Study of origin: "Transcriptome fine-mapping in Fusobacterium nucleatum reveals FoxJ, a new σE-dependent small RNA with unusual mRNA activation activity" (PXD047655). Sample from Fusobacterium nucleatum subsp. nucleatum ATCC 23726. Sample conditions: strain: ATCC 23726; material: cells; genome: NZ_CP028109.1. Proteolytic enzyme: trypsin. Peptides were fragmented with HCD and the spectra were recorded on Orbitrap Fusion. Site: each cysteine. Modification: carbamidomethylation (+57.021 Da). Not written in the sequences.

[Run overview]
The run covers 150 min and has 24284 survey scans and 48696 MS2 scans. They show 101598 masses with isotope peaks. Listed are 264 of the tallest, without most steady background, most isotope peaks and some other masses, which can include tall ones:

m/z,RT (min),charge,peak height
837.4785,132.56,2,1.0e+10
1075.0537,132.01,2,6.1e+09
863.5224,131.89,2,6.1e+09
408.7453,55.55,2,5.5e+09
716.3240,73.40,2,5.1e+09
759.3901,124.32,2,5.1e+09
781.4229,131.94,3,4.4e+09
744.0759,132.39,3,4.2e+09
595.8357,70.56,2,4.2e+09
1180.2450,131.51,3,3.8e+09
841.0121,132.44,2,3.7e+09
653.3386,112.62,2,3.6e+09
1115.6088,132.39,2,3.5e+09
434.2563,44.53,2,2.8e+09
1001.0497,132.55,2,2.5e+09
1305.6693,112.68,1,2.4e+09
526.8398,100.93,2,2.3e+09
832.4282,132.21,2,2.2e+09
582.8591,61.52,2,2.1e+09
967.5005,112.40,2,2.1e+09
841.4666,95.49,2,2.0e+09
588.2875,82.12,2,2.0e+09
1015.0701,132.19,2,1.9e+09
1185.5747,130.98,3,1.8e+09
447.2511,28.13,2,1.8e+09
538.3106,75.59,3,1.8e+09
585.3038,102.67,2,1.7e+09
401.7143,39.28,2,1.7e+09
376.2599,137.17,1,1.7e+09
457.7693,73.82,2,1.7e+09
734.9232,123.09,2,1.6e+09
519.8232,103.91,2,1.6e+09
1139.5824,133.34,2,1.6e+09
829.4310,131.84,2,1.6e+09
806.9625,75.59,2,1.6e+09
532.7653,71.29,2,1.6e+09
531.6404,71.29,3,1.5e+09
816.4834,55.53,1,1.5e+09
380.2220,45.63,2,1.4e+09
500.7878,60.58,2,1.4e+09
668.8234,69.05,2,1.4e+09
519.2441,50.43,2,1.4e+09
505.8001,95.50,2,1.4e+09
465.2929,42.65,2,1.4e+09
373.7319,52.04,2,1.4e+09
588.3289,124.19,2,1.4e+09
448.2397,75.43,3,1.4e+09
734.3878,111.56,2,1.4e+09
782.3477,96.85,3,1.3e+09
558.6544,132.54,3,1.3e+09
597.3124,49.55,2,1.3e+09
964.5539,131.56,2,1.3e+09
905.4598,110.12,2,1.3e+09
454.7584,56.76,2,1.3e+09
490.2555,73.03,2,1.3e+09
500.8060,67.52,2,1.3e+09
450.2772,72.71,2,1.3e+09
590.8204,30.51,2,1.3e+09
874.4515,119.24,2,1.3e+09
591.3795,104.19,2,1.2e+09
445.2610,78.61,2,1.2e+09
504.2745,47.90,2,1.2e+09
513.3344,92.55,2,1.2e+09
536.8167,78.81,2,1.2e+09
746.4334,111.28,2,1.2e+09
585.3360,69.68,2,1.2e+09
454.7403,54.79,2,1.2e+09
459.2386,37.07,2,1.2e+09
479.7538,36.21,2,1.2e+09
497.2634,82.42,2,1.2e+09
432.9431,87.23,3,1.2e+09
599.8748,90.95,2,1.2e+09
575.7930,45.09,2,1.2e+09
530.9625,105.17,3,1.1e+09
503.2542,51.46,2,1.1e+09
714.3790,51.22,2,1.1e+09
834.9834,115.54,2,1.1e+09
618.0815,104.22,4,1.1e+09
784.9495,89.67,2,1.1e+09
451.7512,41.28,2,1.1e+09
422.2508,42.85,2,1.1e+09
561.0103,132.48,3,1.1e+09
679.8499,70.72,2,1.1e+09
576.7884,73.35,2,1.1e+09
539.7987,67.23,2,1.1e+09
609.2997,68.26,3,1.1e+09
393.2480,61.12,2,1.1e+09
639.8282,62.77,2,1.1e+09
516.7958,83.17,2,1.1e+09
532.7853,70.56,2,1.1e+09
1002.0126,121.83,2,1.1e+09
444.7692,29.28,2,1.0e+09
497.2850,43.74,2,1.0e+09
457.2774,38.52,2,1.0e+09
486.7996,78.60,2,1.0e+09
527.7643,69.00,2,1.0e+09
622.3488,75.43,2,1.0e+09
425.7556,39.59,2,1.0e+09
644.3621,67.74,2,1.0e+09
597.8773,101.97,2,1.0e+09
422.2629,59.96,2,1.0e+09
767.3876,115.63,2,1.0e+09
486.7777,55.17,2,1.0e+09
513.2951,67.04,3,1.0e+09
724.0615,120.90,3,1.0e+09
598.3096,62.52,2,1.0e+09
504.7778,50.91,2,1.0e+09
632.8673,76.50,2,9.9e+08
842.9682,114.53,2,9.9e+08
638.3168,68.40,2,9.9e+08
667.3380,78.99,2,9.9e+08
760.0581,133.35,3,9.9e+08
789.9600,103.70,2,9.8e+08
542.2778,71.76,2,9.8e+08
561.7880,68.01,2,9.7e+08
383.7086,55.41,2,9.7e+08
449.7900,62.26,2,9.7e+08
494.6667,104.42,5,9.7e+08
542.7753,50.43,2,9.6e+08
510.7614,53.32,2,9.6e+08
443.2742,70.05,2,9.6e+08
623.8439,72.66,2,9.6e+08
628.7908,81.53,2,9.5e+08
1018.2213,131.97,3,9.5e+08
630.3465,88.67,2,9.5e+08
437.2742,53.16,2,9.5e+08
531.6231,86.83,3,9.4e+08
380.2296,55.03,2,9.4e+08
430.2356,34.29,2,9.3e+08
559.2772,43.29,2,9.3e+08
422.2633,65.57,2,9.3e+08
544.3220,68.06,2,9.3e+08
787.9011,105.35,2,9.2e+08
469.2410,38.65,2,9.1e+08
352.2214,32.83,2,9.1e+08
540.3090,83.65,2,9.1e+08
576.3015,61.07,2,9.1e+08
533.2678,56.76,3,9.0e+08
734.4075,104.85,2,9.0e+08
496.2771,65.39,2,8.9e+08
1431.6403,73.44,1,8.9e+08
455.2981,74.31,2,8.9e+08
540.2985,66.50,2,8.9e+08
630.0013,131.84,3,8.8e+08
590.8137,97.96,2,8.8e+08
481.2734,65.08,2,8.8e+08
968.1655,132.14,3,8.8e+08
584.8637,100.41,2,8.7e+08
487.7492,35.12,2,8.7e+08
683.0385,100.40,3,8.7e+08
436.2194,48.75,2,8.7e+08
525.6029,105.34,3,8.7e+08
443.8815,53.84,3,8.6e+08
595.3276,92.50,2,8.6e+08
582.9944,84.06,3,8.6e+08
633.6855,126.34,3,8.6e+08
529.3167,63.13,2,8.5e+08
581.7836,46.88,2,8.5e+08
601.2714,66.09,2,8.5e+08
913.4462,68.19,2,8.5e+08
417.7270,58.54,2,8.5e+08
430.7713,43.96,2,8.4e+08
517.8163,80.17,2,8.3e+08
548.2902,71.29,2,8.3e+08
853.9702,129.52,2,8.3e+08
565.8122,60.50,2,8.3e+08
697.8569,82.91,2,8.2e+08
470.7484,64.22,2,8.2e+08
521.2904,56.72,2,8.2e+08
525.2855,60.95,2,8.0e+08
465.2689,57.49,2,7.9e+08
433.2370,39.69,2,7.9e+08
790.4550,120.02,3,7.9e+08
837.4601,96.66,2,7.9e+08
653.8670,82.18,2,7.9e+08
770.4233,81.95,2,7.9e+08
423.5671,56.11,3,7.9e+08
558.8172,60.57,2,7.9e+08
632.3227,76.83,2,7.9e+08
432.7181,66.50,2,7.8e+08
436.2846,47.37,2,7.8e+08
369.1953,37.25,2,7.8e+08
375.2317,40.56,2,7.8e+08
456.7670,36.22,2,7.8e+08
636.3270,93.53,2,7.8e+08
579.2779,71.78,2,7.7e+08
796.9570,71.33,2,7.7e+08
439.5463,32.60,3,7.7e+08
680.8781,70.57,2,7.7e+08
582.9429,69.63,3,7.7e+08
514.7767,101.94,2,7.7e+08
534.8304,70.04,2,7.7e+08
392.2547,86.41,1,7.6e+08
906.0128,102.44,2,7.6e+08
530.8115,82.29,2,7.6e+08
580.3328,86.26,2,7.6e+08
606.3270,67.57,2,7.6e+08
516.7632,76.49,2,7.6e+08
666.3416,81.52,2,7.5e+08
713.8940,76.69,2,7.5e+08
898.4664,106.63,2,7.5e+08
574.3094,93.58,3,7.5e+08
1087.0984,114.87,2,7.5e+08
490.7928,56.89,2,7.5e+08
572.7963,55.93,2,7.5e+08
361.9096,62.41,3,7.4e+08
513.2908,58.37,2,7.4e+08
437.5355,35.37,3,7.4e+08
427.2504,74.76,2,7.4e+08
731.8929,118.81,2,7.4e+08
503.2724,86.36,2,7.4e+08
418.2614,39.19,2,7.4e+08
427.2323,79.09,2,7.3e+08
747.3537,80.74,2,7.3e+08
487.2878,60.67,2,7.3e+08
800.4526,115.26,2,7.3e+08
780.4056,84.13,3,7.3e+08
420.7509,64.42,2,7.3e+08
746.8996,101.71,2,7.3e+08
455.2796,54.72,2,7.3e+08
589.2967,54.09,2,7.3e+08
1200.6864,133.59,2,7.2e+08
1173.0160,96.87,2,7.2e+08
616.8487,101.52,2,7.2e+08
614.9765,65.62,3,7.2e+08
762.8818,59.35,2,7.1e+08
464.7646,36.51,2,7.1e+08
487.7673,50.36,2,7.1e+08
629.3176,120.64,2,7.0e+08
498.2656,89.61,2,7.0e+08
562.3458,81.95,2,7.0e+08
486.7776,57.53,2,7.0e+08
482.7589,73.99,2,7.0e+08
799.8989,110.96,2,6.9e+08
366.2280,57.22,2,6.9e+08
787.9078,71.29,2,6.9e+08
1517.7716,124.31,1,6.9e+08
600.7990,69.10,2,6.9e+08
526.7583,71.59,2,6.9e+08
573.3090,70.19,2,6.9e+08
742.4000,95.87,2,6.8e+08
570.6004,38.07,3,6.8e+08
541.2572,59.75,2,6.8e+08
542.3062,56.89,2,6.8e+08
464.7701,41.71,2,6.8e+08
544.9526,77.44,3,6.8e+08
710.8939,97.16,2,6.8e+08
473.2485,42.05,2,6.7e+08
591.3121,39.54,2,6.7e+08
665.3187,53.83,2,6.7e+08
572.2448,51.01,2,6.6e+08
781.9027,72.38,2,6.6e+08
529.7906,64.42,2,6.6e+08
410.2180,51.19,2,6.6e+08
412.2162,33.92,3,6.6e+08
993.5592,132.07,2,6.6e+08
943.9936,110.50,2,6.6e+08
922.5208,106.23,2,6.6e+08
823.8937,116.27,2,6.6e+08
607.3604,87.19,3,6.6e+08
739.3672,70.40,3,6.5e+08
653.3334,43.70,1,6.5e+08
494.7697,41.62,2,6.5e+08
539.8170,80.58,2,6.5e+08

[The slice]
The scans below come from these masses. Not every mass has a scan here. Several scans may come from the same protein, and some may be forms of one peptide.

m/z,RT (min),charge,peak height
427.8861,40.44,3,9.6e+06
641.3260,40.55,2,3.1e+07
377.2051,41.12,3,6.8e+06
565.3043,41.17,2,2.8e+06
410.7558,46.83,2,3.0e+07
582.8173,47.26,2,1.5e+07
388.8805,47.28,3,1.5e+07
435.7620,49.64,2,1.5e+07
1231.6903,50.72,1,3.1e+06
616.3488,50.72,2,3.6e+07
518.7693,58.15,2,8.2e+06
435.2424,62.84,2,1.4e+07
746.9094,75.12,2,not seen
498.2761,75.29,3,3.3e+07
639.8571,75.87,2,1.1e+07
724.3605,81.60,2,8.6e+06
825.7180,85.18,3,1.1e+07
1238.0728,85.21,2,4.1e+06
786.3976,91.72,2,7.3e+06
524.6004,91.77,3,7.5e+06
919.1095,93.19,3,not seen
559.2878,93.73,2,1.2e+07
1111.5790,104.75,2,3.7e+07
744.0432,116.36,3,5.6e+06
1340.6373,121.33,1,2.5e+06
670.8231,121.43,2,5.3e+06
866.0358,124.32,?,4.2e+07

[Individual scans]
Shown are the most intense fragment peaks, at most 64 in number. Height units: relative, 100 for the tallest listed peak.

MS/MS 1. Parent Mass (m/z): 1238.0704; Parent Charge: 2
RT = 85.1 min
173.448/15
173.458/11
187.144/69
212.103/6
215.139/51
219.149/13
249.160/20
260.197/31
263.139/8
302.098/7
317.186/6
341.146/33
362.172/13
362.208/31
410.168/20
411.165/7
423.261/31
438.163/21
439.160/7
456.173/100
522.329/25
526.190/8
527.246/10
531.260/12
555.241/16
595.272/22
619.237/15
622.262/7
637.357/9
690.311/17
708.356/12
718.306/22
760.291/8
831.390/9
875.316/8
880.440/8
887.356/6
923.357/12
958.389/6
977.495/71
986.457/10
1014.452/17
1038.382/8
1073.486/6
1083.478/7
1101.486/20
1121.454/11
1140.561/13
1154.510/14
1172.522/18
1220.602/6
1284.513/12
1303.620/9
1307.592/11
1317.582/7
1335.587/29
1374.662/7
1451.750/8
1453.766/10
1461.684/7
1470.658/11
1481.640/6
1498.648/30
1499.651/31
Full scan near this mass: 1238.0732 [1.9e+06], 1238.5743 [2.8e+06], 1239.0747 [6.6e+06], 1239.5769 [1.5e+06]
Fragment ions: 260.197 (y2 +IK), 423.261 (y3 +Y), 522.329 (y4 +V), 637.357 (y5 +D), 880.440 (y8 +GGE), 977.495 (y9 +P), 1140.561 (y10 +Y), 1303.620 (y11 +Y), 1374.662 (y12 +A), 1461.684 (y13 +S), 215.139 (b2 +TI), 362.208 (b3 +F), 1014.452 (b9), 1101.486 (b10 +S), 1172.522 (b11 +A), 1335.587 (b12 +Y), 1498.648 (b13 +Y), 1083.478 (b10-H2O), 1154.510 (b11-H2O), 1317.582 (b12-H2O), 187.144 (a2), 986.457 (a9), 1073.486 (a10), 1307.592 (a12), 1470.658 (a13), 212.103 (int PGG), 263.139 (int VY), 302.098 (int DGE), 341.146 (int PGGE), 362.172 (int FVD), 411.165 (int DHSA), 439.160 (int GEDH), 456.173 (int PGGED), 555.241 (int PGGEDV), 1499.651 (b13 isotope)
Potential peptides:
- TIFVDGEDHSAYYPGGEDVYIK (secure, 99%)

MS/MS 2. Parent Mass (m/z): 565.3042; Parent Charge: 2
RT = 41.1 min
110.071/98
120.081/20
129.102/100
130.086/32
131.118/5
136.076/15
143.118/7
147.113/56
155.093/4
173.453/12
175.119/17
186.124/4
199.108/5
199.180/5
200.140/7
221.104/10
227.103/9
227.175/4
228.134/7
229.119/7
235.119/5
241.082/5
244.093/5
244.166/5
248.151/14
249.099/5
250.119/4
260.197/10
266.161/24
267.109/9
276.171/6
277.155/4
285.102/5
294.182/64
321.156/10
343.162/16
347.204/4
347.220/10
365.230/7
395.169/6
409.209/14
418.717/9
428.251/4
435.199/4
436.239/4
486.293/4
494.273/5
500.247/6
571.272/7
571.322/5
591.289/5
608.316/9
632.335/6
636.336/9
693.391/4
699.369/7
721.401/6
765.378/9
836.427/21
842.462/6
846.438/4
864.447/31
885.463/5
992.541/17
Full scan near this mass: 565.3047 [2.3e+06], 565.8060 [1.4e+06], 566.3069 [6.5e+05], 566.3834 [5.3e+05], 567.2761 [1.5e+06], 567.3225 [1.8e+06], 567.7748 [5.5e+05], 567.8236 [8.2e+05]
Fragment ions: 147.113 (y1 +K), 294.182 (y2 +F), 409.209 (y3 +D), 636.336 (y5 +NI), 765.378 (y6 +E), 864.447 (y7 +V), 992.541 (y8 +K), 266.161 (b2 +HK), 365.230 (b3 +V), 494.273 (b4 +E), 608.316 (b5 +N), 721.401 (b6 +I), 836.427 (b7 +D), 418.717 (b7 2+), 129.102 (y1-H2O), 130.086 (y1-NH3), 276.171 (y2-H2O), 277.155 (y2-NH3), 846.438 (y7-H2O), 248.151 (b2-H2O), 347.220 (b3-H2O), 591.289 (b5-NH3), 200.140 (int NI-CO), 228.134 (int NI), 229.119 (int VE), 244.093 (int EN), 343.162 (int VEN), 110.071 (imm(H)), 120.081 (imm(F))
Potential peptides:
- HKVENIDFK (secure, 99%)

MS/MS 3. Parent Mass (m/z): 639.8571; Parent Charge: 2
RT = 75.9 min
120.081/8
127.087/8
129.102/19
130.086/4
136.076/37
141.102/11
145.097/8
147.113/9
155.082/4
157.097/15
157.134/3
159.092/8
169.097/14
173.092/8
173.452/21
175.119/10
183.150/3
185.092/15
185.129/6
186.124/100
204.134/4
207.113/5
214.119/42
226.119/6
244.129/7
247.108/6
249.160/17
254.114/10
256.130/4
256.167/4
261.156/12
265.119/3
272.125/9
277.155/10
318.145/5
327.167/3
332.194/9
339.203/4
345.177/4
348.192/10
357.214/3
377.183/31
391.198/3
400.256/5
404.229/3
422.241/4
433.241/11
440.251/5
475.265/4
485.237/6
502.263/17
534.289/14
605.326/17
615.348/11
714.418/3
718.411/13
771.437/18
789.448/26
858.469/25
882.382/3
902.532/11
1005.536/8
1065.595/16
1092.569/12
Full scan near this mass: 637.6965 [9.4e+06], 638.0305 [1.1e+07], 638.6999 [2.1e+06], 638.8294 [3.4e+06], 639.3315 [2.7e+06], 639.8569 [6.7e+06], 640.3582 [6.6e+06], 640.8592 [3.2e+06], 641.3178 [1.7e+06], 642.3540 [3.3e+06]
Fragment ions: 147.113 (y1 +K), 261.156 (y2 +N), 332.194 (y3 +A), 433.241 (y4 +T), 534.289 (y5 +T), 605.326 (y6 +A), 718.411 (y7 +L), 789.448 (y8 +A), 902.532 (y9 +I), 1065.595 (y10 +Y), 214.119 (b2 +NV), 377.183 (b3 +Y), 129.102 (y1-H2O), 130.086 (y1-NH3), 244.129 (y2-NH3), 771.437 (y8-H2O), 186.124 (a2), 145.097 (int AT-CO), 155.082 (int AT-H2O), 157.134 (int IA-CO), 173.092 (int AT), 185.129 (int IA), 249.160 (int YI-CO), 256.167 (int ALA), 277.155 (int YI), 345.177 (int ATTA), 348.192 (int YIA), 357.214 (int ALAT), 136.076 (imm(Y))
Potential peptides:
- NVYIALATTANK (secure, 99%)
Likely interfering peptide: SPSFSGVLPTER, charge 2, m/z 638.83; its peaks: 175.119 (y1), 185.092 (b2), 272.125 (b3), 502.263 (y4), 615.348 (y5), 714.418 (y6), 858.469 (y8), 1005.536 (y9), 1092.569 (y10)

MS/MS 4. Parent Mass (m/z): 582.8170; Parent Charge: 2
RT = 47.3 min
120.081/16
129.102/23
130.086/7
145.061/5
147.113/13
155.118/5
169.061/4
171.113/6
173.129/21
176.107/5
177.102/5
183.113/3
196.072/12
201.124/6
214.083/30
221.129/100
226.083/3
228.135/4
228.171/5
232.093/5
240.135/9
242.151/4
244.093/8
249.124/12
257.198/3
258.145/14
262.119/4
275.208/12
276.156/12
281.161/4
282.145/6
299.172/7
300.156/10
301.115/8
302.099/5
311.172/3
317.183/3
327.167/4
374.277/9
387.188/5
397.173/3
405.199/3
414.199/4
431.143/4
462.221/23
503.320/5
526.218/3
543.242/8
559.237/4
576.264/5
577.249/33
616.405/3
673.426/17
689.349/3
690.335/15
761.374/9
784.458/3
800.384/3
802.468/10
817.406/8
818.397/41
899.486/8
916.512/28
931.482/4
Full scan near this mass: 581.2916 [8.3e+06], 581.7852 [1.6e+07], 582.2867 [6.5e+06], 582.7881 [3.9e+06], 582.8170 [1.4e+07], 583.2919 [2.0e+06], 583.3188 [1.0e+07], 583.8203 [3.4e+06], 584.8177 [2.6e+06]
Fragment ions: 147.113 (y1 +K), 275.208 (y2 +K), 374.277 (y3 +V), 503.320 (y4 +E), 616.405 (y5 +L), 673.426 (y6 +G), 802.468 (y7 +E), 916.512 (y8 +N), 249.124 (b2 +TF), 129.102 (y1-H2O), 130.086 (y1-NH3), 257.198 (y2-H2O), 784.458 (y7-H2O), 899.486 (y8-NH3), 221.129 (a2), 282.145 (int EGL-H2O), 300.156 (int EGL), 301.115 (int NEG), 414.199 (int NEGL), 120.081 (imm(F))
Potential peptides:
- TFNEGLEVKK (secure, 99%)
Likely interfering peptide: GSSLGALNGEEK, charge 2, m/z 581.29; its peaks: 145.061 (b2), 232.093 (b3), 276.156 (y2), 405.199 (y3), 462.221 (y4), 576.264 (y5), 689.349 (y6), 817.406 (y8)

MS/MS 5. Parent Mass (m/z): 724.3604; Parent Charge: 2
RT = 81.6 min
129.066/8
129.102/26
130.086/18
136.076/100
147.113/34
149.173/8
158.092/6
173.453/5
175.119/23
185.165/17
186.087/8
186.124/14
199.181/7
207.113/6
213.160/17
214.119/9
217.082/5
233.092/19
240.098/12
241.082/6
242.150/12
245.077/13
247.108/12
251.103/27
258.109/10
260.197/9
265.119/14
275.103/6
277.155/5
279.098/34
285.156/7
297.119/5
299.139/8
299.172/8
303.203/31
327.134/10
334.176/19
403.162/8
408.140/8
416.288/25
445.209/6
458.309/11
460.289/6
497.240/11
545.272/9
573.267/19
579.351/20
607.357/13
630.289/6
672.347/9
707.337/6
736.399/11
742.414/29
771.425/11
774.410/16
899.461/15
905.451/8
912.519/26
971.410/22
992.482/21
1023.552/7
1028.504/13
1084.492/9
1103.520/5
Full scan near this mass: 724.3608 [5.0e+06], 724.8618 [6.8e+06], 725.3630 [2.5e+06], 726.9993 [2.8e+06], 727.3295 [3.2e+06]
Fragment ions: 147.113 (y1 +K), 303.203 (y3 +GV), 416.288 (y4 +I), 579.351 (y5 +Y), 742.414 (y6 +Y), 912.519 (y8 +GI), 279.098 (b2 +YD), 408.140 (b3 +E), 129.102 (y1-H2O), 130.086 (y1-NH3), 1023.552 (y9-NH3), 251.103 (a2), 299.172 (int QGI), 334.176 (int GIY), 497.240 (int GIYY), 136.076 (imm(Y))
Potential peptides:
- YDEQGIYYIGVK (secure, 99%)

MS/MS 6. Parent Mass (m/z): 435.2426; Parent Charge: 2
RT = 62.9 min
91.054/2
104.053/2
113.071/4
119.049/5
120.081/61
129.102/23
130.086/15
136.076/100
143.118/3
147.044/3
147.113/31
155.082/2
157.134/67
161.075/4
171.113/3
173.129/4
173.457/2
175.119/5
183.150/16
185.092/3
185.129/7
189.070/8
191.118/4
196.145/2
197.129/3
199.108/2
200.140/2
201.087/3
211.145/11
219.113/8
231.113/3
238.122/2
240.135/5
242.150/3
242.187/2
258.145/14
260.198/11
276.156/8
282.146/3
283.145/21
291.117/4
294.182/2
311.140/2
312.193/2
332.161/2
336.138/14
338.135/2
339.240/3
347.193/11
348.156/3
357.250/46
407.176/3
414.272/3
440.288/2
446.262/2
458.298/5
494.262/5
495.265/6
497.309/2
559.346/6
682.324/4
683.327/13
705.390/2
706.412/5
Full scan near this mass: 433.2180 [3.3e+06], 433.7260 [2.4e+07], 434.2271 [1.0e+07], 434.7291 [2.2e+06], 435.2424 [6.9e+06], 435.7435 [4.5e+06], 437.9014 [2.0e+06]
Fragment ions: 147.113 (y1 +K), 260.198 (y2 +L), 357.250 (y3 +P), 458.298 (y4 +T), 559.346 (y5 +T), 706.412 (y6 +F), 311.140 (b2 +YF), 129.102 (y1-H2O), 130.086 (y1-NH3), 242.187 (y2-H2O), 339.240 (y3-H2O), 440.288 (y4-H2O), 283.145 (a2), 171.113 (int TP-CO), 183.150 (int PL-CO), 199.108 (int TP), 211.145 (int PL), 294.182 (int TPL-H2O), 312.193 (int TPL), 120.081 (imm(F)), 136.076 (imm(Y))
Potential peptides:
- YFTTPLK (secure, 99%)
Likely interfering peptide: AIGMFAEK, charge 2, m/z 433.73; its peaks: 185.129 (b2), 242.150 (b3), 276.156 (y2), 347.193 (y3), 494.262 (y4), 682.324 (y6)

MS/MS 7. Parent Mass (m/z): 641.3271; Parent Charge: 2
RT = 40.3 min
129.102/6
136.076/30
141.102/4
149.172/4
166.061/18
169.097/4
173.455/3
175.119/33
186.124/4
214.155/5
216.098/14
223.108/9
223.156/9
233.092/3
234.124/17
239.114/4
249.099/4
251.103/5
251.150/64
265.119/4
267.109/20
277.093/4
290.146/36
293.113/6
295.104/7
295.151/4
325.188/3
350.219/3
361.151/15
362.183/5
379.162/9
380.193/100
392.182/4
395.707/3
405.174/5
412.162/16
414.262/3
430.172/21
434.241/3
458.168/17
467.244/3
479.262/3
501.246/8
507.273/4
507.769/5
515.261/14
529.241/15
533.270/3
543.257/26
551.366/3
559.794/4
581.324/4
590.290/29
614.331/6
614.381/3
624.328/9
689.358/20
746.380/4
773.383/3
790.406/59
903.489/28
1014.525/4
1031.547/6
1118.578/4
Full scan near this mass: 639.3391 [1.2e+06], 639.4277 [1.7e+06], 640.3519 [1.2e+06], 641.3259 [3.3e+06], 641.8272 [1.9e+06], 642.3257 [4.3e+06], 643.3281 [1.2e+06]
Fragment ions: 175.119 (y1 +R), 290.146 (y2 +D), 405.174 (y3 +D), 533.270 (y4 +K), 590.290 (y5 +G), 689.358 (y6 +V), 790.406 (y7 +T), 395.707 (y7 2+), 903.489 (y8 +I), 1031.547 (y9 +Q), 1118.578 (y10 +S), 559.794 (y10 2+), 251.103 (b2 +YS), 379.162 (b3 +Q), 515.261 (y4-H2O), 773.383 (y7-NH3), 1014.525 (y9-NH3), 507.273 (y9-H2O 2+), 507.769 (y9-NH3 2+), 233.092 (b2-H2O), 361.151 (b3-H2O), 223.108 (a2), 186.124 (int GK), 216.098 (int SQ), 136.076 (imm(Y))
Potential peptides:
- YSQITVGKDDR (secure, 99%)

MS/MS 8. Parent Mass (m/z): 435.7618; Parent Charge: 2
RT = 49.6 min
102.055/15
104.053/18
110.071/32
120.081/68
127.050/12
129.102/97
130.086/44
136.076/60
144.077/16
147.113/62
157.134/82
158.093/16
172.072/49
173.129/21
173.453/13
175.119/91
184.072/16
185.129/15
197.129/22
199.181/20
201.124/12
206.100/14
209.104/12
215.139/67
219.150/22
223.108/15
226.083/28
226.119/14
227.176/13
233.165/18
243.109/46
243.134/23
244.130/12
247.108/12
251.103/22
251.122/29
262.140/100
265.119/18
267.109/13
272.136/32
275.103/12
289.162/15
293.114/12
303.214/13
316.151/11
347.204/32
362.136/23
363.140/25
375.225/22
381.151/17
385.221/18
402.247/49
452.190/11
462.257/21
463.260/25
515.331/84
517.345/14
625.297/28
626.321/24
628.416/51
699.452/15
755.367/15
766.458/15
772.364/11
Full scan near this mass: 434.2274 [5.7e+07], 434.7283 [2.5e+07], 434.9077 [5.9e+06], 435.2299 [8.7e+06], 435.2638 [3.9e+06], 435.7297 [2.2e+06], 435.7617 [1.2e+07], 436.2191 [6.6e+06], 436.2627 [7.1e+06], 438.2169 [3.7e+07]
Fragment ions: 175.119 (y1 +R), 289.162 (y2 +N), 402.247 (y3 +I), 515.331 (y4 +I), 628.416 (y5 +I), 699.452 (y6 +A), 172.072 (b2 +NG), 243.109 (b3 +A), 158.093 (y1-NH3), 272.136 (y2-NH3), 385.221 (y3-NH3), 226.083 (b3-NH3), 144.077 (a2)
Potential peptides:
- NGAIIINR (secure, 99%)

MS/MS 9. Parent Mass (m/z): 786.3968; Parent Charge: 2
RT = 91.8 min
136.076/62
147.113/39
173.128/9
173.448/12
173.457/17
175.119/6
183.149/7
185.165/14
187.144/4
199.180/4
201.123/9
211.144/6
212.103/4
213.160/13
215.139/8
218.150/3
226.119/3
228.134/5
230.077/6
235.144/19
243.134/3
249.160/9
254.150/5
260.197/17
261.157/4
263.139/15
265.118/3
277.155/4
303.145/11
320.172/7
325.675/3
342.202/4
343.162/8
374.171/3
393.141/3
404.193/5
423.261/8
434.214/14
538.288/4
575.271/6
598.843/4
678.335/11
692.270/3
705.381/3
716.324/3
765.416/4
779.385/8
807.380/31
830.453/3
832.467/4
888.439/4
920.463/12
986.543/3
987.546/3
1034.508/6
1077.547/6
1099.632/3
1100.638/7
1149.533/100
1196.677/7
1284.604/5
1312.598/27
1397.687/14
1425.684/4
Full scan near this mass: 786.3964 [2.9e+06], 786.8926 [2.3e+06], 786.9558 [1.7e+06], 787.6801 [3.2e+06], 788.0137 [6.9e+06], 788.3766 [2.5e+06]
Fragment ions: 147.113 (y1 +K), 260.197 (y2 +I), 423.261 (y3 +Y), 538.288 (y4 +D), 765.416 (y6 +LN), 320.172 (b2 +YR), 434.214 (b3 +N), 678.335 (b5 +PF), 807.380 (b6 +E), 404.193 (b6 2+), 920.463 (b7 +L), 1034.508 (b8 +N), 1149.533 (b9 +D), 575.271 (b9 2+), 1312.598 (b10 +Y), 1425.684 (b11 +I), 303.145 (b2-NH3), 779.385 (a6), 1284.604 (a10), 1397.687 (a11), 212.103 (int NP), 215.139 (int EL-CO), 228.134 (int LN), 230.077 (int ND), 243.134 (int EL), 249.160 (int YI-CO), 277.155 (int YI), 343.162 (int LND), 374.171 (int PFE), 393.141 (int NDY), 716.324 (int PFELND), 136.076 (imm(Y))
Potential peptides:
- YRNPFELNDYIK (secure, 99%)
Likely interfering peptide: YVLPLGVTHQVFAK, charge 2, m/z 786.45; its peaks: 218.150 (y2), 263.139 (b2), 830.453 (y7), 986.543 (y9), 1099.632 (y10), 1196.677 (y11)

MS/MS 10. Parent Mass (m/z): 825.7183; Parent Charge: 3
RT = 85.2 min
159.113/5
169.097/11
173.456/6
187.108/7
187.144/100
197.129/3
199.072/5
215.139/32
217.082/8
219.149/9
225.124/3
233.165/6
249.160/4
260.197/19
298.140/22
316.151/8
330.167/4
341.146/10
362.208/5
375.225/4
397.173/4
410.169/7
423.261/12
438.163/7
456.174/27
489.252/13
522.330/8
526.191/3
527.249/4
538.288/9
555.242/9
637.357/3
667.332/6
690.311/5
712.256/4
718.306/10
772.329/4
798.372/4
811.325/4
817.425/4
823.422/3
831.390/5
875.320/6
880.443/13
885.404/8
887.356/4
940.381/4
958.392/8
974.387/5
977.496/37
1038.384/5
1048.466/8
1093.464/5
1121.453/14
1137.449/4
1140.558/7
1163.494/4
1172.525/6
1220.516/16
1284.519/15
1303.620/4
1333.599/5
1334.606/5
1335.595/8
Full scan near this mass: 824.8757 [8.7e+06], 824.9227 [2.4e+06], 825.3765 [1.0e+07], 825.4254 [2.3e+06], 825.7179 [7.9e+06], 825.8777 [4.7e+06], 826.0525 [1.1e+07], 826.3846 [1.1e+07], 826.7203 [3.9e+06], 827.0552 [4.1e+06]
Same neutral mass as scan 1, at another charge and at about the same time. The peaks in common include that scan's y2, y3, y4, y5, y8, y9, y10 and y11.
Fragment ions: 260.197 (y2 +IK), 423.261 (y3 +Y), 522.330 (y4 +V), 637.357 (y5 +D), 823.422 (y7 +GE), 880.443 (y8 +G), 977.496 (y9 +P), 489.252 (y9 2+), 1140.558 (y10 +Y), 1303.620 (y11 +Y), 215.139 (b2 +TI), 362.208 (b3 +F), 1172.525 (b11), 1335.595 (b12 +Y), 1048.466 (y19-H2O 2+), 197.129 (b2-H2O), 187.144 (a2), 341.146 (int PGGE), 456.174 (int PGGED), 555.242 (int PGGEDV)
Potential peptides:
- TIFVDGEDHSAYYPGGEDVYIK (secure, 99%)
Likely interfering peptide: VSELGDYSMEYDLK, charge 2, m/z 824.88; its peaks: 187.108 (b2), 316.151 (b3), 375.225 (y3), 538.288 (y4), 667.332 (y5), 798.372 (y6), 885.404 (y7), 1163.494 (y9), 1220.516 (y10), 1333.599 (y11)

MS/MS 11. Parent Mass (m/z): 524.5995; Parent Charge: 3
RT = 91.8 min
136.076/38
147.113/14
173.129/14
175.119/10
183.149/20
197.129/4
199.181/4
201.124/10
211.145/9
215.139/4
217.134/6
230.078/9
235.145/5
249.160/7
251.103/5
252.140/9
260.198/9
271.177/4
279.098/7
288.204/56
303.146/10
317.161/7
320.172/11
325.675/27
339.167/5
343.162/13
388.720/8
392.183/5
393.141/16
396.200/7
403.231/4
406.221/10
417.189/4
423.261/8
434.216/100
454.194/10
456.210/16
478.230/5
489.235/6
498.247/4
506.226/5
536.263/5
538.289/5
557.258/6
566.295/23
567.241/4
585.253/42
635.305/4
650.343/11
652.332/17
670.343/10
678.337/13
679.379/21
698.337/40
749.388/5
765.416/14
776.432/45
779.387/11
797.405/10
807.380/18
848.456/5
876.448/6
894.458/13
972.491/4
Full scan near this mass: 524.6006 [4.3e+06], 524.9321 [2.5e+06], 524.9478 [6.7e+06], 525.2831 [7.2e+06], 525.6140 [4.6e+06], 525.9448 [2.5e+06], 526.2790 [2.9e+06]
The same neutral mass as scan 9, at another charge and at about the same time. Recurring here: that scan's b3, b5, b6, y1, y2, y3, y4 and y6.
Fragment ions: 147.113 (y1 +K), 260.198 (y2 +I), 423.261 (y3 +Y), 538.289 (y4 +D), 652.332 (y5 +N), 765.416 (y6 +L), 894.458 (y7 +E), 320.172 (b2 +YR), 434.216 (b3 +N), 678.337 (b5 +PF), 807.380 (b6 +E), 635.305 (y5-NH3), 876.448 (y7-H2O), 303.146 (b2-NH3), 417.189 (b3-NH3), 406.221 (a3), 650.343 (a5), 779.387 (a6), 343.162 (int LND), 392.183 (int DYI), 393.141 (int NDY), 506.226 (int LNDY), 136.076 (imm(Y))
Potential peptides:
- YRNPFELNDYIK (secure, 99%)

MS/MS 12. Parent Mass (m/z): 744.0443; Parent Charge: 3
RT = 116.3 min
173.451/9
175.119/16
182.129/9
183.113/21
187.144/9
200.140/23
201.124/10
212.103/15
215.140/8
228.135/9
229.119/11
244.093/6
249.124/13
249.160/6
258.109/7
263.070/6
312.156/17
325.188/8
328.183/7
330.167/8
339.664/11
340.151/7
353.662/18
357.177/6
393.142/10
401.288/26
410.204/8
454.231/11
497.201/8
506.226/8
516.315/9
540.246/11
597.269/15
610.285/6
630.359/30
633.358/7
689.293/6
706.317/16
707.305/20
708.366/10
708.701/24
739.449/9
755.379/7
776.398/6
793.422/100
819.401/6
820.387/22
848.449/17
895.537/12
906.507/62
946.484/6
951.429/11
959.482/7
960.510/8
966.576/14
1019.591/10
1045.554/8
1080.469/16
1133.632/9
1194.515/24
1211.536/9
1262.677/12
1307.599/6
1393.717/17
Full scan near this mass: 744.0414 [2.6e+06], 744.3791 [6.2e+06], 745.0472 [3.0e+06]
Fragment ions: 175.119 (y1 +R), 401.288 (y3 +LI), 516.315 (y4 +D), 630.359 (y5 +N), 793.422 (y6 +Y), 906.507 (y7 +I), 1019.591 (y8 +I), 1133.632 (y9 +N), 1262.677 (y10 +E), 1393.717 (y11 +M), 228.135 (b2 +QV), 357.177 (b3 +E), 1211.536 (b10), 776.398 (y6-NH3), 340.151 (b3-NH3), 706.317 (b6-H2O), 707.305 (b6-NH3), 353.662 (b6-H2O 2+), 819.401 (b7-H2O), 820.387 (b7-NH3), 410.204 (b7-H2O 2+), 951.429 (b8-NH3), 1080.469 (b9-NH3), 540.246 (b9-H2O 2+), 1194.515 (b10-NH3), 597.269 (b10-H2O 2+), 1307.599 (b11-NH3), 200.140 (a2), 201.124 (int VE-CO), 229.119 (int VE), 244.093 (int EN), 393.142 (int YND), 497.201 (int EETH), 506.226 (int IYND)
Potential peptides:
- QVEETHIMENIIYNDLIR (secure, 99%)

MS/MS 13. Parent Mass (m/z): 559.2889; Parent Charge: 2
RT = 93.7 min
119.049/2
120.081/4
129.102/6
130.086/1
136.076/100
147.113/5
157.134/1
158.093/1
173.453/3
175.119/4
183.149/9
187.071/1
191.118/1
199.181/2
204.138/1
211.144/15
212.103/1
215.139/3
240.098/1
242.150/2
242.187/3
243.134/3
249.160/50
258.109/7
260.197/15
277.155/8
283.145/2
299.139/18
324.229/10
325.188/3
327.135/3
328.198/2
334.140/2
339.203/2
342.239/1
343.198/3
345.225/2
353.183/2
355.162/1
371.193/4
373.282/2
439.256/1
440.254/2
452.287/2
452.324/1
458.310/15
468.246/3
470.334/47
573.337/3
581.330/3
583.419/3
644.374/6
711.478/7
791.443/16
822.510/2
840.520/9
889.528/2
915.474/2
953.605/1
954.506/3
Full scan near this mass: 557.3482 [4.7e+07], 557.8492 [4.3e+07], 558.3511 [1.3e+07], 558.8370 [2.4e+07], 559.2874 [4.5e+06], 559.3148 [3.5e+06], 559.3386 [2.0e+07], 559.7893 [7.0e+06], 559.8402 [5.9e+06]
Fragment ions: 175.119 (y1 +R), 345.225 (y3 +GL), 458.310 (y4 +I), 573.337 (y5 +D), 644.374 (y6 +A), 791.443 (y7 +F), 954.506 (y8 +Y), 327.135 (b2 +YY), 158.093 (y1-NH3), 328.198 (y3-NH3), 299.139 (a2), 187.071 (int AD), 334.140 (int FAD), 120.081 (imm(F)), 136.076 (imm(Y))
Potential peptides:
- YYFADIGLR (secure, 99%)
Likely interfering peptide: YLEGAIPILK, charge 2, m/z 558.84; its peaks: 147.113 (y1), 260.197 (y2), 277.155 (b2), 373.282 (y3), 470.334 (y4), 583.419 (y5), 711.478 (y7), 840.520 (y8), 953.605 (y9)

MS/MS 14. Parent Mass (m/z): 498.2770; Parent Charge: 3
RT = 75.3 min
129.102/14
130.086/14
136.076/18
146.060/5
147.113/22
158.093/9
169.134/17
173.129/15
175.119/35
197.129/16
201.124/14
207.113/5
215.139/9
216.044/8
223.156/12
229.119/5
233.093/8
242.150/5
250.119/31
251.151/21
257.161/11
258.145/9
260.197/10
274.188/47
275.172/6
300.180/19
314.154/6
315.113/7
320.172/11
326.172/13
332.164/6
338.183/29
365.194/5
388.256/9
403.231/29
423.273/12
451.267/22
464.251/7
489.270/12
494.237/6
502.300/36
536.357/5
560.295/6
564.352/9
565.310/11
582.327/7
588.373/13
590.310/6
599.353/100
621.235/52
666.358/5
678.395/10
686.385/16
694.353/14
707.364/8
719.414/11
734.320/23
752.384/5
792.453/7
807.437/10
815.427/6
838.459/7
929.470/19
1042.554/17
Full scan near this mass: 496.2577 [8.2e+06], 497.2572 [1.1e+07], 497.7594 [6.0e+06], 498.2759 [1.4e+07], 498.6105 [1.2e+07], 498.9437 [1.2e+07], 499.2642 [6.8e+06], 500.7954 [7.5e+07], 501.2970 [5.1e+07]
Fragment ions: 175.119 (y1 +R), 274.188 (y2 +V), 403.231 (y3 +E), 502.300 (y4 +V), 599.353 (y5 +P), 300.180 (y5 2+), 686.385 (y6 +S), 815.427 (y7 +E), 929.470 (y8 +N), 1042.554 (y9 +L), 590.310 (y10 2+ +H), 201.124 (b2 +IS), 451.267 (b4 +LH), 564.352 (b5 +L), 678.395 (b6 +N), 807.437 (b7 +E), 158.093 (y1-NH3), 257.161 (y2-NH3), 582.327 (y5-NH3), 173.129 (a2), 423.273 (a4), 536.357 (a5), 169.134 (int PV-CO), 197.129 (int PV), 223.156 (int LH-CO), 229.119 (int VE), 251.151 (int LH), 320.172 (int SLH-H2O), 326.172 (int PVE), 338.183 (int SLH), 365.194 (int HLN), 494.237 (int HLNE)
Potential peptides:
- ISLHLNESPVEVR (secure, 99%)

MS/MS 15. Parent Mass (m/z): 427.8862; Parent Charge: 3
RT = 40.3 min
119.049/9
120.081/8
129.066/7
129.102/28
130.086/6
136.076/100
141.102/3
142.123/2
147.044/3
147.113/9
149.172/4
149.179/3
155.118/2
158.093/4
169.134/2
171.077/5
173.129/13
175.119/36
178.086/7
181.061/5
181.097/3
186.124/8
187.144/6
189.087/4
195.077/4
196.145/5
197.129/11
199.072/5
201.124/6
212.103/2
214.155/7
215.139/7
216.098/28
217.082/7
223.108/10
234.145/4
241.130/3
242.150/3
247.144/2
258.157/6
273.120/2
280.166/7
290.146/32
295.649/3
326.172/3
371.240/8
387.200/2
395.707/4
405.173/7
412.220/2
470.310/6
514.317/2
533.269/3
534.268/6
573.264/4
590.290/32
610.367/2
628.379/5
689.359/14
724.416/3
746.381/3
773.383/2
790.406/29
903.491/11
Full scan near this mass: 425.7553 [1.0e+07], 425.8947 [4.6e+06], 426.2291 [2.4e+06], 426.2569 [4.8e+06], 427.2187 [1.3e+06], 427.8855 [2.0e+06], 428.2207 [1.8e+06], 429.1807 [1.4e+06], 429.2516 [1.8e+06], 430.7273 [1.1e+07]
The same neutral mass as scan 7, in a different charge state and at about the same time. Shared peaks include that scan's y2, y3, y4, y5, y6, y7, y7 2+ and y8.
Fragment ions: 175.119 (y1 +R), 290.146 (y2 +D), 405.173 (y3 +D), 533.269 (y4 +K), 590.290 (y5 +G), 295.649 (y5 2+), 689.359 (y6 +V), 790.406 (y7 +T), 395.707 (y7 2+), 903.491 (y8 +I), 158.093 (y1-NH3), 273.120 (y2-NH3), 573.264 (y5-NH3), 773.383 (y7-NH3), 223.108 (a2), 173.129 (int TV-CO), 186.124 (int GK), 187.144 (int IT-CO), 197.129 (int IT-H2O), 201.124 (int TV), 214.155 (int QI-CO), 215.139 (int IT), 216.098 (int SQ), 242.150 (int QI), 136.076 (imm(Y))
Potential peptides:
- YSQITVGKDDR (secure, 99%)

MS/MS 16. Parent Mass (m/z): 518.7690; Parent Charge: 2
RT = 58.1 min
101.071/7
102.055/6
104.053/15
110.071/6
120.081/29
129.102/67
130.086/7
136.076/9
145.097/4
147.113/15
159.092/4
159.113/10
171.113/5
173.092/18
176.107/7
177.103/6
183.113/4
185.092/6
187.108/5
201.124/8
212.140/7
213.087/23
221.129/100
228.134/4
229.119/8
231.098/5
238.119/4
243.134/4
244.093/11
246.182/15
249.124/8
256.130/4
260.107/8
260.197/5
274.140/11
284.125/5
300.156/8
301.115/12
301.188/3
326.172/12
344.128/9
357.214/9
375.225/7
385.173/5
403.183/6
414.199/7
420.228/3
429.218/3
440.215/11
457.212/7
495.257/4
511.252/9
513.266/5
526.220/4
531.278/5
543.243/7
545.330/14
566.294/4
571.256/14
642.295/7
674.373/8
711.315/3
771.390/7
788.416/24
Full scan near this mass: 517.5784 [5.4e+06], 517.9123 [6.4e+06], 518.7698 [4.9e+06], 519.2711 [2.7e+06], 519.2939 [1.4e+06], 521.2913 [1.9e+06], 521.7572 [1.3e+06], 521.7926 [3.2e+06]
Compared with scan 4, the neutral mass is about 128.10 Da lighter. The peaks in common include that scan's b2 and y1. Shifted by that mass: scan 4's y3 to 246.182 (y2 here), y4 to 375.225 (y3 here), y6 to 545.330 (y5 here), y7 to 674.373 (y6 here), y8 to 788.416 (y7 here).
Fragment ions: 147.113 (y1 +K), 246.182 (y2 +V), 375.225 (y3 +E), 545.330 (y5 +GL), 674.373 (y6 +E), 788.416 (y7 +N), 249.124 (b2 +TF), 129.102 (y1-H2O), 130.086 (y1-NH3), 357.214 (y3-H2O), 771.390 (y7-NH3), 221.129 (a2), 300.156 (int EGL), 301.115 (int NEG), 414.199 (int NEGL), 102.055 (imm(E)), 120.081 (imm(F))
Potential peptides:
- TFNEGLEVK (secure, 99%)

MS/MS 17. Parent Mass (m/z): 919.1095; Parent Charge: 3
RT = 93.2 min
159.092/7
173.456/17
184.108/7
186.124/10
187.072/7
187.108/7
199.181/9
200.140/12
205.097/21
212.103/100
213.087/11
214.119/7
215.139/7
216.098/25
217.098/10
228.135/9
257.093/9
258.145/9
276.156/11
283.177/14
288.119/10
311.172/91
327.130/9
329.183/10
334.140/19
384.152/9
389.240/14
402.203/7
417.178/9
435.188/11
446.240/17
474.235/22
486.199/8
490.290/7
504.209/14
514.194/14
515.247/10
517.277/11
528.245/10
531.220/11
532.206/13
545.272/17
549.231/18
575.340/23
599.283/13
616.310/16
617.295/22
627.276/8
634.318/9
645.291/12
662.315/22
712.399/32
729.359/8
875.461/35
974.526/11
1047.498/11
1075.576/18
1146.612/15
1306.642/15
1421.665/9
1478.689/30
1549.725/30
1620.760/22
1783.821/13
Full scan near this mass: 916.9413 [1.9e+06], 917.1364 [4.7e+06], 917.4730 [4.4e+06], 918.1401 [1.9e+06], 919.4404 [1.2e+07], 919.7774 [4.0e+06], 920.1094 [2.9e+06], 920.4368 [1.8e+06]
Fragment ions: 276.156 (y2 +EK), 389.240 (y3 +L), 575.340 (y5 +SV), 712.399 (y6 +H), 875.461 (y7 +Y), 974.526 (y8 +V), 1075.576 (y9 +T), 1146.612 (y10 +A), 1306.642 (y11 +C), 1421.665 (y12 +D), 1478.689 (y13 +G), 1549.725 (y14 +A), 1620.760 (y15 +A), 1783.821 (y16 +Y), 1047.498 (y19 2+ +PNV), 205.097 (b2 +FG), 334.140 (b3 +E), 435.188 (b4 +T), 549.231 (b5 +N), 662.315 (b6 +I), 258.145 (y2-H2O), 417.178 (b4-H2O), 531.220 (b5-H2O), 532.206 (b5-NH3), 645.291 (b6-NH3), 634.318 (a6), 184.108 (int PN-CO), 186.124 (int NV-CO), 187.072 (int GE), 187.108 (int SV), 200.140 (int NI-CO), 212.103 (int PN), 214.119 (int NV), 216.098 (int TN), 228.135 (int NI), 288.119 (int GET), 311.172 (int PNV), 329.183 (int TNI), 474.235 (int PNVY), 545.272 (int PNVYA), 616.310 (int PNVYAA)
Potential peptides:
- FGETNIPNVYAAGDCATVYHSVLEK (secure, 99%)

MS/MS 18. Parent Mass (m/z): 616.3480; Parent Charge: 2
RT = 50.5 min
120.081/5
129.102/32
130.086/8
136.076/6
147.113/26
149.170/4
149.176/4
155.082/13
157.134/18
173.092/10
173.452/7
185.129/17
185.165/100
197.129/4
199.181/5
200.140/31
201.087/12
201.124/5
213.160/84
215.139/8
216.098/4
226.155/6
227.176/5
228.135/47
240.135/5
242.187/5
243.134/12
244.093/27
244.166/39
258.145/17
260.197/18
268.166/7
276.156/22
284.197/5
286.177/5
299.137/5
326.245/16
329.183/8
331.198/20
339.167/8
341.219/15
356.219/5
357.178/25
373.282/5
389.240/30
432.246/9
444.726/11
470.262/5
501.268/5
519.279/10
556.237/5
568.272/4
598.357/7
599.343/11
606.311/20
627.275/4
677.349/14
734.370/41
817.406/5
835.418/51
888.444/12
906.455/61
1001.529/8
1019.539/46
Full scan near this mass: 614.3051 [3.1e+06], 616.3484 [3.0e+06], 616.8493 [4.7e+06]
Fragment ions: 147.113 (y1 +K), 244.166 (y2 +P), 331.198 (y3 +S), 432.246 (y4 +T), 519.279 (y5 +S), 606.311 (y6 +S), 677.349 (y7 +A), 734.370 (y8 +G), 835.418 (y9 +T), 906.455 (y10 +A), 1019.539 (y11 +I), 213.160 (b2 +LV), 326.245 (b3 +I), 129.102 (y1-H2O), 130.086 (y1-NH3), 226.155 (y2-H2O), 501.268 (y5-H2O), 817.406 (y9-H2O), 888.444 (y10-H2O), 444.726 (y10-H2O 2+), 1001.529 (y11-H2O), 185.165 (a2), 155.082 (int AT-H2O), 157.134 (int IA-CO), 173.092 (int AT), 185.129 (int IA), 216.098 (int GAS), 268.166 (int IAT-H2O), 284.197 (int VIA), 286.177 (int IAT)
Potential peptides:
- LVIATGASSTSPK (secure, 99%)

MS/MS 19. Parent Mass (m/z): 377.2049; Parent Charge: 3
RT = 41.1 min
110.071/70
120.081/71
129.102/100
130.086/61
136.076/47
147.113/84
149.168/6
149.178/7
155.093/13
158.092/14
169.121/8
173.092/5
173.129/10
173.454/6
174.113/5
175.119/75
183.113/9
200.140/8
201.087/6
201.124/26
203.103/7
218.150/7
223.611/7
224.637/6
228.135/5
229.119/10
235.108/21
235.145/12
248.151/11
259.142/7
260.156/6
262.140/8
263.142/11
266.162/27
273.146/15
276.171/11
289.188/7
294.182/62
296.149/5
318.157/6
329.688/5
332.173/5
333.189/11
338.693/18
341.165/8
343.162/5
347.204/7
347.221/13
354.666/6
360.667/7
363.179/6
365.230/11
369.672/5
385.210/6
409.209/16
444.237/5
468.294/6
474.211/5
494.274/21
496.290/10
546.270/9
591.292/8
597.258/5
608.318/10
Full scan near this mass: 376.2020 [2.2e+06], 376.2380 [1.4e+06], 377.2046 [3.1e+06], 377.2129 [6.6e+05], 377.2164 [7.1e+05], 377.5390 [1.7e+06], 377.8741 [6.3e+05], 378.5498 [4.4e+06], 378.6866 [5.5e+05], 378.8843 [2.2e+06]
The same neutral mass as scan 2, at another charge and at about the same time. Shared peaks include scan 2's b2, b3, b4, b5, y1, y2 and y3.
Fragment ions: 147.113 (y1 +K), 294.182 (y2 +F), 409.209 (y3 +D), 266.162 (b2 +HK), 365.230 (b3 +V), 494.274 (b4 +E), 608.318 (b5 +N), 129.102 (y1-H2O), 130.086 (y1-NH3), 276.171 (y2-H2O), 248.151 (b2-H2O), 347.221 (b3-H2O), 174.113 (b3-H2O 2+), 591.292 (b5-NH3), 296.149 (b5-NH3 2+), 200.140 (int NI-CO), 201.124 (int VE-CO), 228.135 (int NI), 229.119 (int VE), 343.162 (int VEN), 110.071 (imm(H)), 120.081 (imm(F))
Potential peptides:
- HKVENIDFK (secure, 99%)

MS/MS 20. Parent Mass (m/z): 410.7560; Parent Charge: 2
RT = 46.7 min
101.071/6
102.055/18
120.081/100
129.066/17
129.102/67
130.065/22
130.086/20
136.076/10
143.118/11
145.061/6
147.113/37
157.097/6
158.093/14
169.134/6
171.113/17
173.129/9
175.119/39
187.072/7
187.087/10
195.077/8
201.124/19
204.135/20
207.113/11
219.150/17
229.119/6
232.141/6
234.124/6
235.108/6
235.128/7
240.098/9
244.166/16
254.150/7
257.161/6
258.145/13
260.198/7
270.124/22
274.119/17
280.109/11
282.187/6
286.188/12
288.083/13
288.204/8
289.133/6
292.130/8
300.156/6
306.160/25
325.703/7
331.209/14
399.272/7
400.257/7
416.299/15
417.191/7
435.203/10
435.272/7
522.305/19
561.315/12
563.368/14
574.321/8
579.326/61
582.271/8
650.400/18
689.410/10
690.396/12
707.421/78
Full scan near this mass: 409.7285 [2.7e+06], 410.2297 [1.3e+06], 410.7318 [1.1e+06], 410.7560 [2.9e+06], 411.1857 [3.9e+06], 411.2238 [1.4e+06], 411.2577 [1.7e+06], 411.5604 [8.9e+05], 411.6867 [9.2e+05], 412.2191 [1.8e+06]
Fragment ions: 147.113 (y1 +K), 416.299 (y3 +LR), 563.368 (y4 +F), 282.187 (y4 2+), 650.400 (y5 +S), 325.703 (y5 2+), 707.421 (y6 +G), 171.113 (b2 +IG), 258.145 (b3 +S), 129.102 (y1-H2O), 130.086 (y1-NH3), 286.188 (y2-NH3), 399.272 (y3-NH3), 689.410 (y6-H2O), 690.396 (y6-NH3), 143.118 (a2), 274.119 (int GSF-H2O), 292.130 (int GSF), 120.081 (imm(F))
Potential peptides:
- IGSFLRK (secure, 99%)

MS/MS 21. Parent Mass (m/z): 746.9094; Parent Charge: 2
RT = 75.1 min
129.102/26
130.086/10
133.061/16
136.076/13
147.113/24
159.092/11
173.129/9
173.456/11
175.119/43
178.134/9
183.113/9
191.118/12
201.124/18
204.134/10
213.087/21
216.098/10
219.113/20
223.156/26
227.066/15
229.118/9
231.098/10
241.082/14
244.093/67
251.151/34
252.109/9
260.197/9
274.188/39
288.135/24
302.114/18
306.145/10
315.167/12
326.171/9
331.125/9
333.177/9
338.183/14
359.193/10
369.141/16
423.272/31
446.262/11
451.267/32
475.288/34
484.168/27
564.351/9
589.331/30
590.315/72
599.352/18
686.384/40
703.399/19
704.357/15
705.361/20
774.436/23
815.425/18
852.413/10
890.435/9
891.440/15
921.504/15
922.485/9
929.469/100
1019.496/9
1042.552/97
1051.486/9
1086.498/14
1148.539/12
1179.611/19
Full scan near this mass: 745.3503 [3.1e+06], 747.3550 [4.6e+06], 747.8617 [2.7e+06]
The same neutral mass as scan 14, in a different charge state and at about the same time. Shared peaks include that scan's y1, y2, y5, y6, y7, y8, y9 and y10 2+.
Fragment ions: 175.119 (y1 +R), 274.188 (y2 +V), 599.352 (y5 +PVE), 686.384 (y6 +S), 815.425 (y7 +E), 929.469 (y8 +N), 1042.552 (y9 +L), 1179.611 (y10 +H), 590.315 (y10 2+), 201.124 (b2 +IS), 451.267 (b4 +LH), 564.351 (b5 +L), 183.113 (b2-H2O), 173.129 (a2), 423.272 (a4), 326.171 (int PVE), 331.125 (int NES), 338.183 (int SLH)
Potential peptides:
- ISLHLNESPVEVR (secure, 99%)

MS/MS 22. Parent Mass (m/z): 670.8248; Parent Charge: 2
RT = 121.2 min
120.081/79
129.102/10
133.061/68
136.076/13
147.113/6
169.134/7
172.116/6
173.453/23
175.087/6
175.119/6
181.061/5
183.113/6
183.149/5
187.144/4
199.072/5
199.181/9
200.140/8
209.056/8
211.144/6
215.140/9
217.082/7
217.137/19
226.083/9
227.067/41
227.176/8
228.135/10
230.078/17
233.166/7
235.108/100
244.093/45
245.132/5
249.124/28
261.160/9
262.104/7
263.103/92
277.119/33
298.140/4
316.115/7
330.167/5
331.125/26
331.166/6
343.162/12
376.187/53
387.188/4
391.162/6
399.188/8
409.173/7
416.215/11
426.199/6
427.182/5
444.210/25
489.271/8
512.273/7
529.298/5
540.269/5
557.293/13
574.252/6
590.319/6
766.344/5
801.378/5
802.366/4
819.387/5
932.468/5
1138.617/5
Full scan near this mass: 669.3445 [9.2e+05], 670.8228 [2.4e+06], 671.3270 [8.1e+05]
Fragment ions: 133.061 (y1 +N), 262.104 (y2 +E), 409.173 (y3 +F), 263.103 (b2 +DF), 376.187 (b3 +L), 489.271 (b4 +L), 590.319 (b5 +T), 819.387 (b7 +DN), 932.468 (b8 +I), 244.093 (y2-H2O), 391.162 (y3-H2O), 801.378 (b7-H2O), 802.366 (b7-NH3), 235.108 (a2), 187.144 (int LT-CO), 199.072 (int TD-H2O), 199.181 (int LL-CO), 200.140 (int NI-CO), 215.140 (int LT), 217.082 (int TD), 227.176 (int LL), 228.135 (int NI), 230.078 (int DN), 233.166 (int FL-CO), 249.124 (int FE-CO), 261.160 (int FL), 277.119 (int FE), 330.167 (int LTD), 331.125 (int TDN), 343.162 (int DNI), 444.210 (int LTDN), 120.081 (imm(F))
Potential peptides:
- DFLLTDNIFEN (secure, 99%)

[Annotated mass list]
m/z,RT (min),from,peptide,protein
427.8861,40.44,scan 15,YSQITVGKDDR,wcfS
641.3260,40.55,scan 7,YSQITVGKDDR,wcfS
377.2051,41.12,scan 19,HKVENIDFK,ndh
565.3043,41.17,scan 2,HKVENIDFK,ndh
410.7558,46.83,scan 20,IGSFLRK,wcfS
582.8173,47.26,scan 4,TFNEGLEVKK,ndh
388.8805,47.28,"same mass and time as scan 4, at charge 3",TFNEGLEVKK,ndh
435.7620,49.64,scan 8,NGAIIINR,ndh
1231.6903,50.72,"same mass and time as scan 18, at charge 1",LVIATGASSTSPK,ndh
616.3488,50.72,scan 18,LVIATGASSTSPK,ndh
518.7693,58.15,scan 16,TFNEGLEVK,ndh
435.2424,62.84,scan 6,YFTTPLK,ATPase (D5RFK9)
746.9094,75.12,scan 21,ISLHLNESPVEVR,ndh
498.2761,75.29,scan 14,ISLHLNESPVEVR,ndh
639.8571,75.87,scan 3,NVYIALATTANK,ndh
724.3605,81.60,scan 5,YDEQGIYYIGVK,ATPase (D5RFK9)
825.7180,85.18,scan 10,TIFVDGEDHSAYYPGGEDVYIK,ndh
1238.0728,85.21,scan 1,TIFVDGEDHSAYYPGGEDVYIK,ndh
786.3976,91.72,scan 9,YRNPFELNDYIK,ATPase (D5RFK9)
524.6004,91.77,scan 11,YRNPFELNDYIK,ATPase (D5RFK9)
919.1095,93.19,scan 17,FGETNIPNVYAAGDCATVYHSVLEK,ndh
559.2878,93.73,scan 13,YYFADIGLR,ATPase (D5RFK9)
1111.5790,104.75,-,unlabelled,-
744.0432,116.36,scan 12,QVEETHIMENIIYNDLIR,ATPase (D5RFK9)
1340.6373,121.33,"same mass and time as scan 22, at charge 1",DFLLTDNIFEN,ATPase (D5RFK9)
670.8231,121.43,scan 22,DFLLTDNIFEN,ATPase (D5RFK9)
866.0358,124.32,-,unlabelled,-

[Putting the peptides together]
- Scans 1, 2, 3, 4, 8, 10, 14, 16, 17, 18, 19 and 21: 9 peptides of Pyridine nucleotide-disulfide oxidoreductase (ndh, D5RCL2). These scans cover residues 79-87, 109-121, 136-145, 210-222, 266-310 and 361-382 of its 449 residues.
- Scans 5, 6, 9, 11, 12, 13 and 22: 6 peptides of ATPase (HMPREF0397_1994, D5RFK9). These scans cover residues 88-99, 309-324, 332-349 and 429-451 of its 451 residues.
- Scans 7, 15 and 20: 2 peptides of Bacterial sugar transferase (wcfS, D5RFH4). These scans cover residues 66-76 and 80-86 of its 195 residues.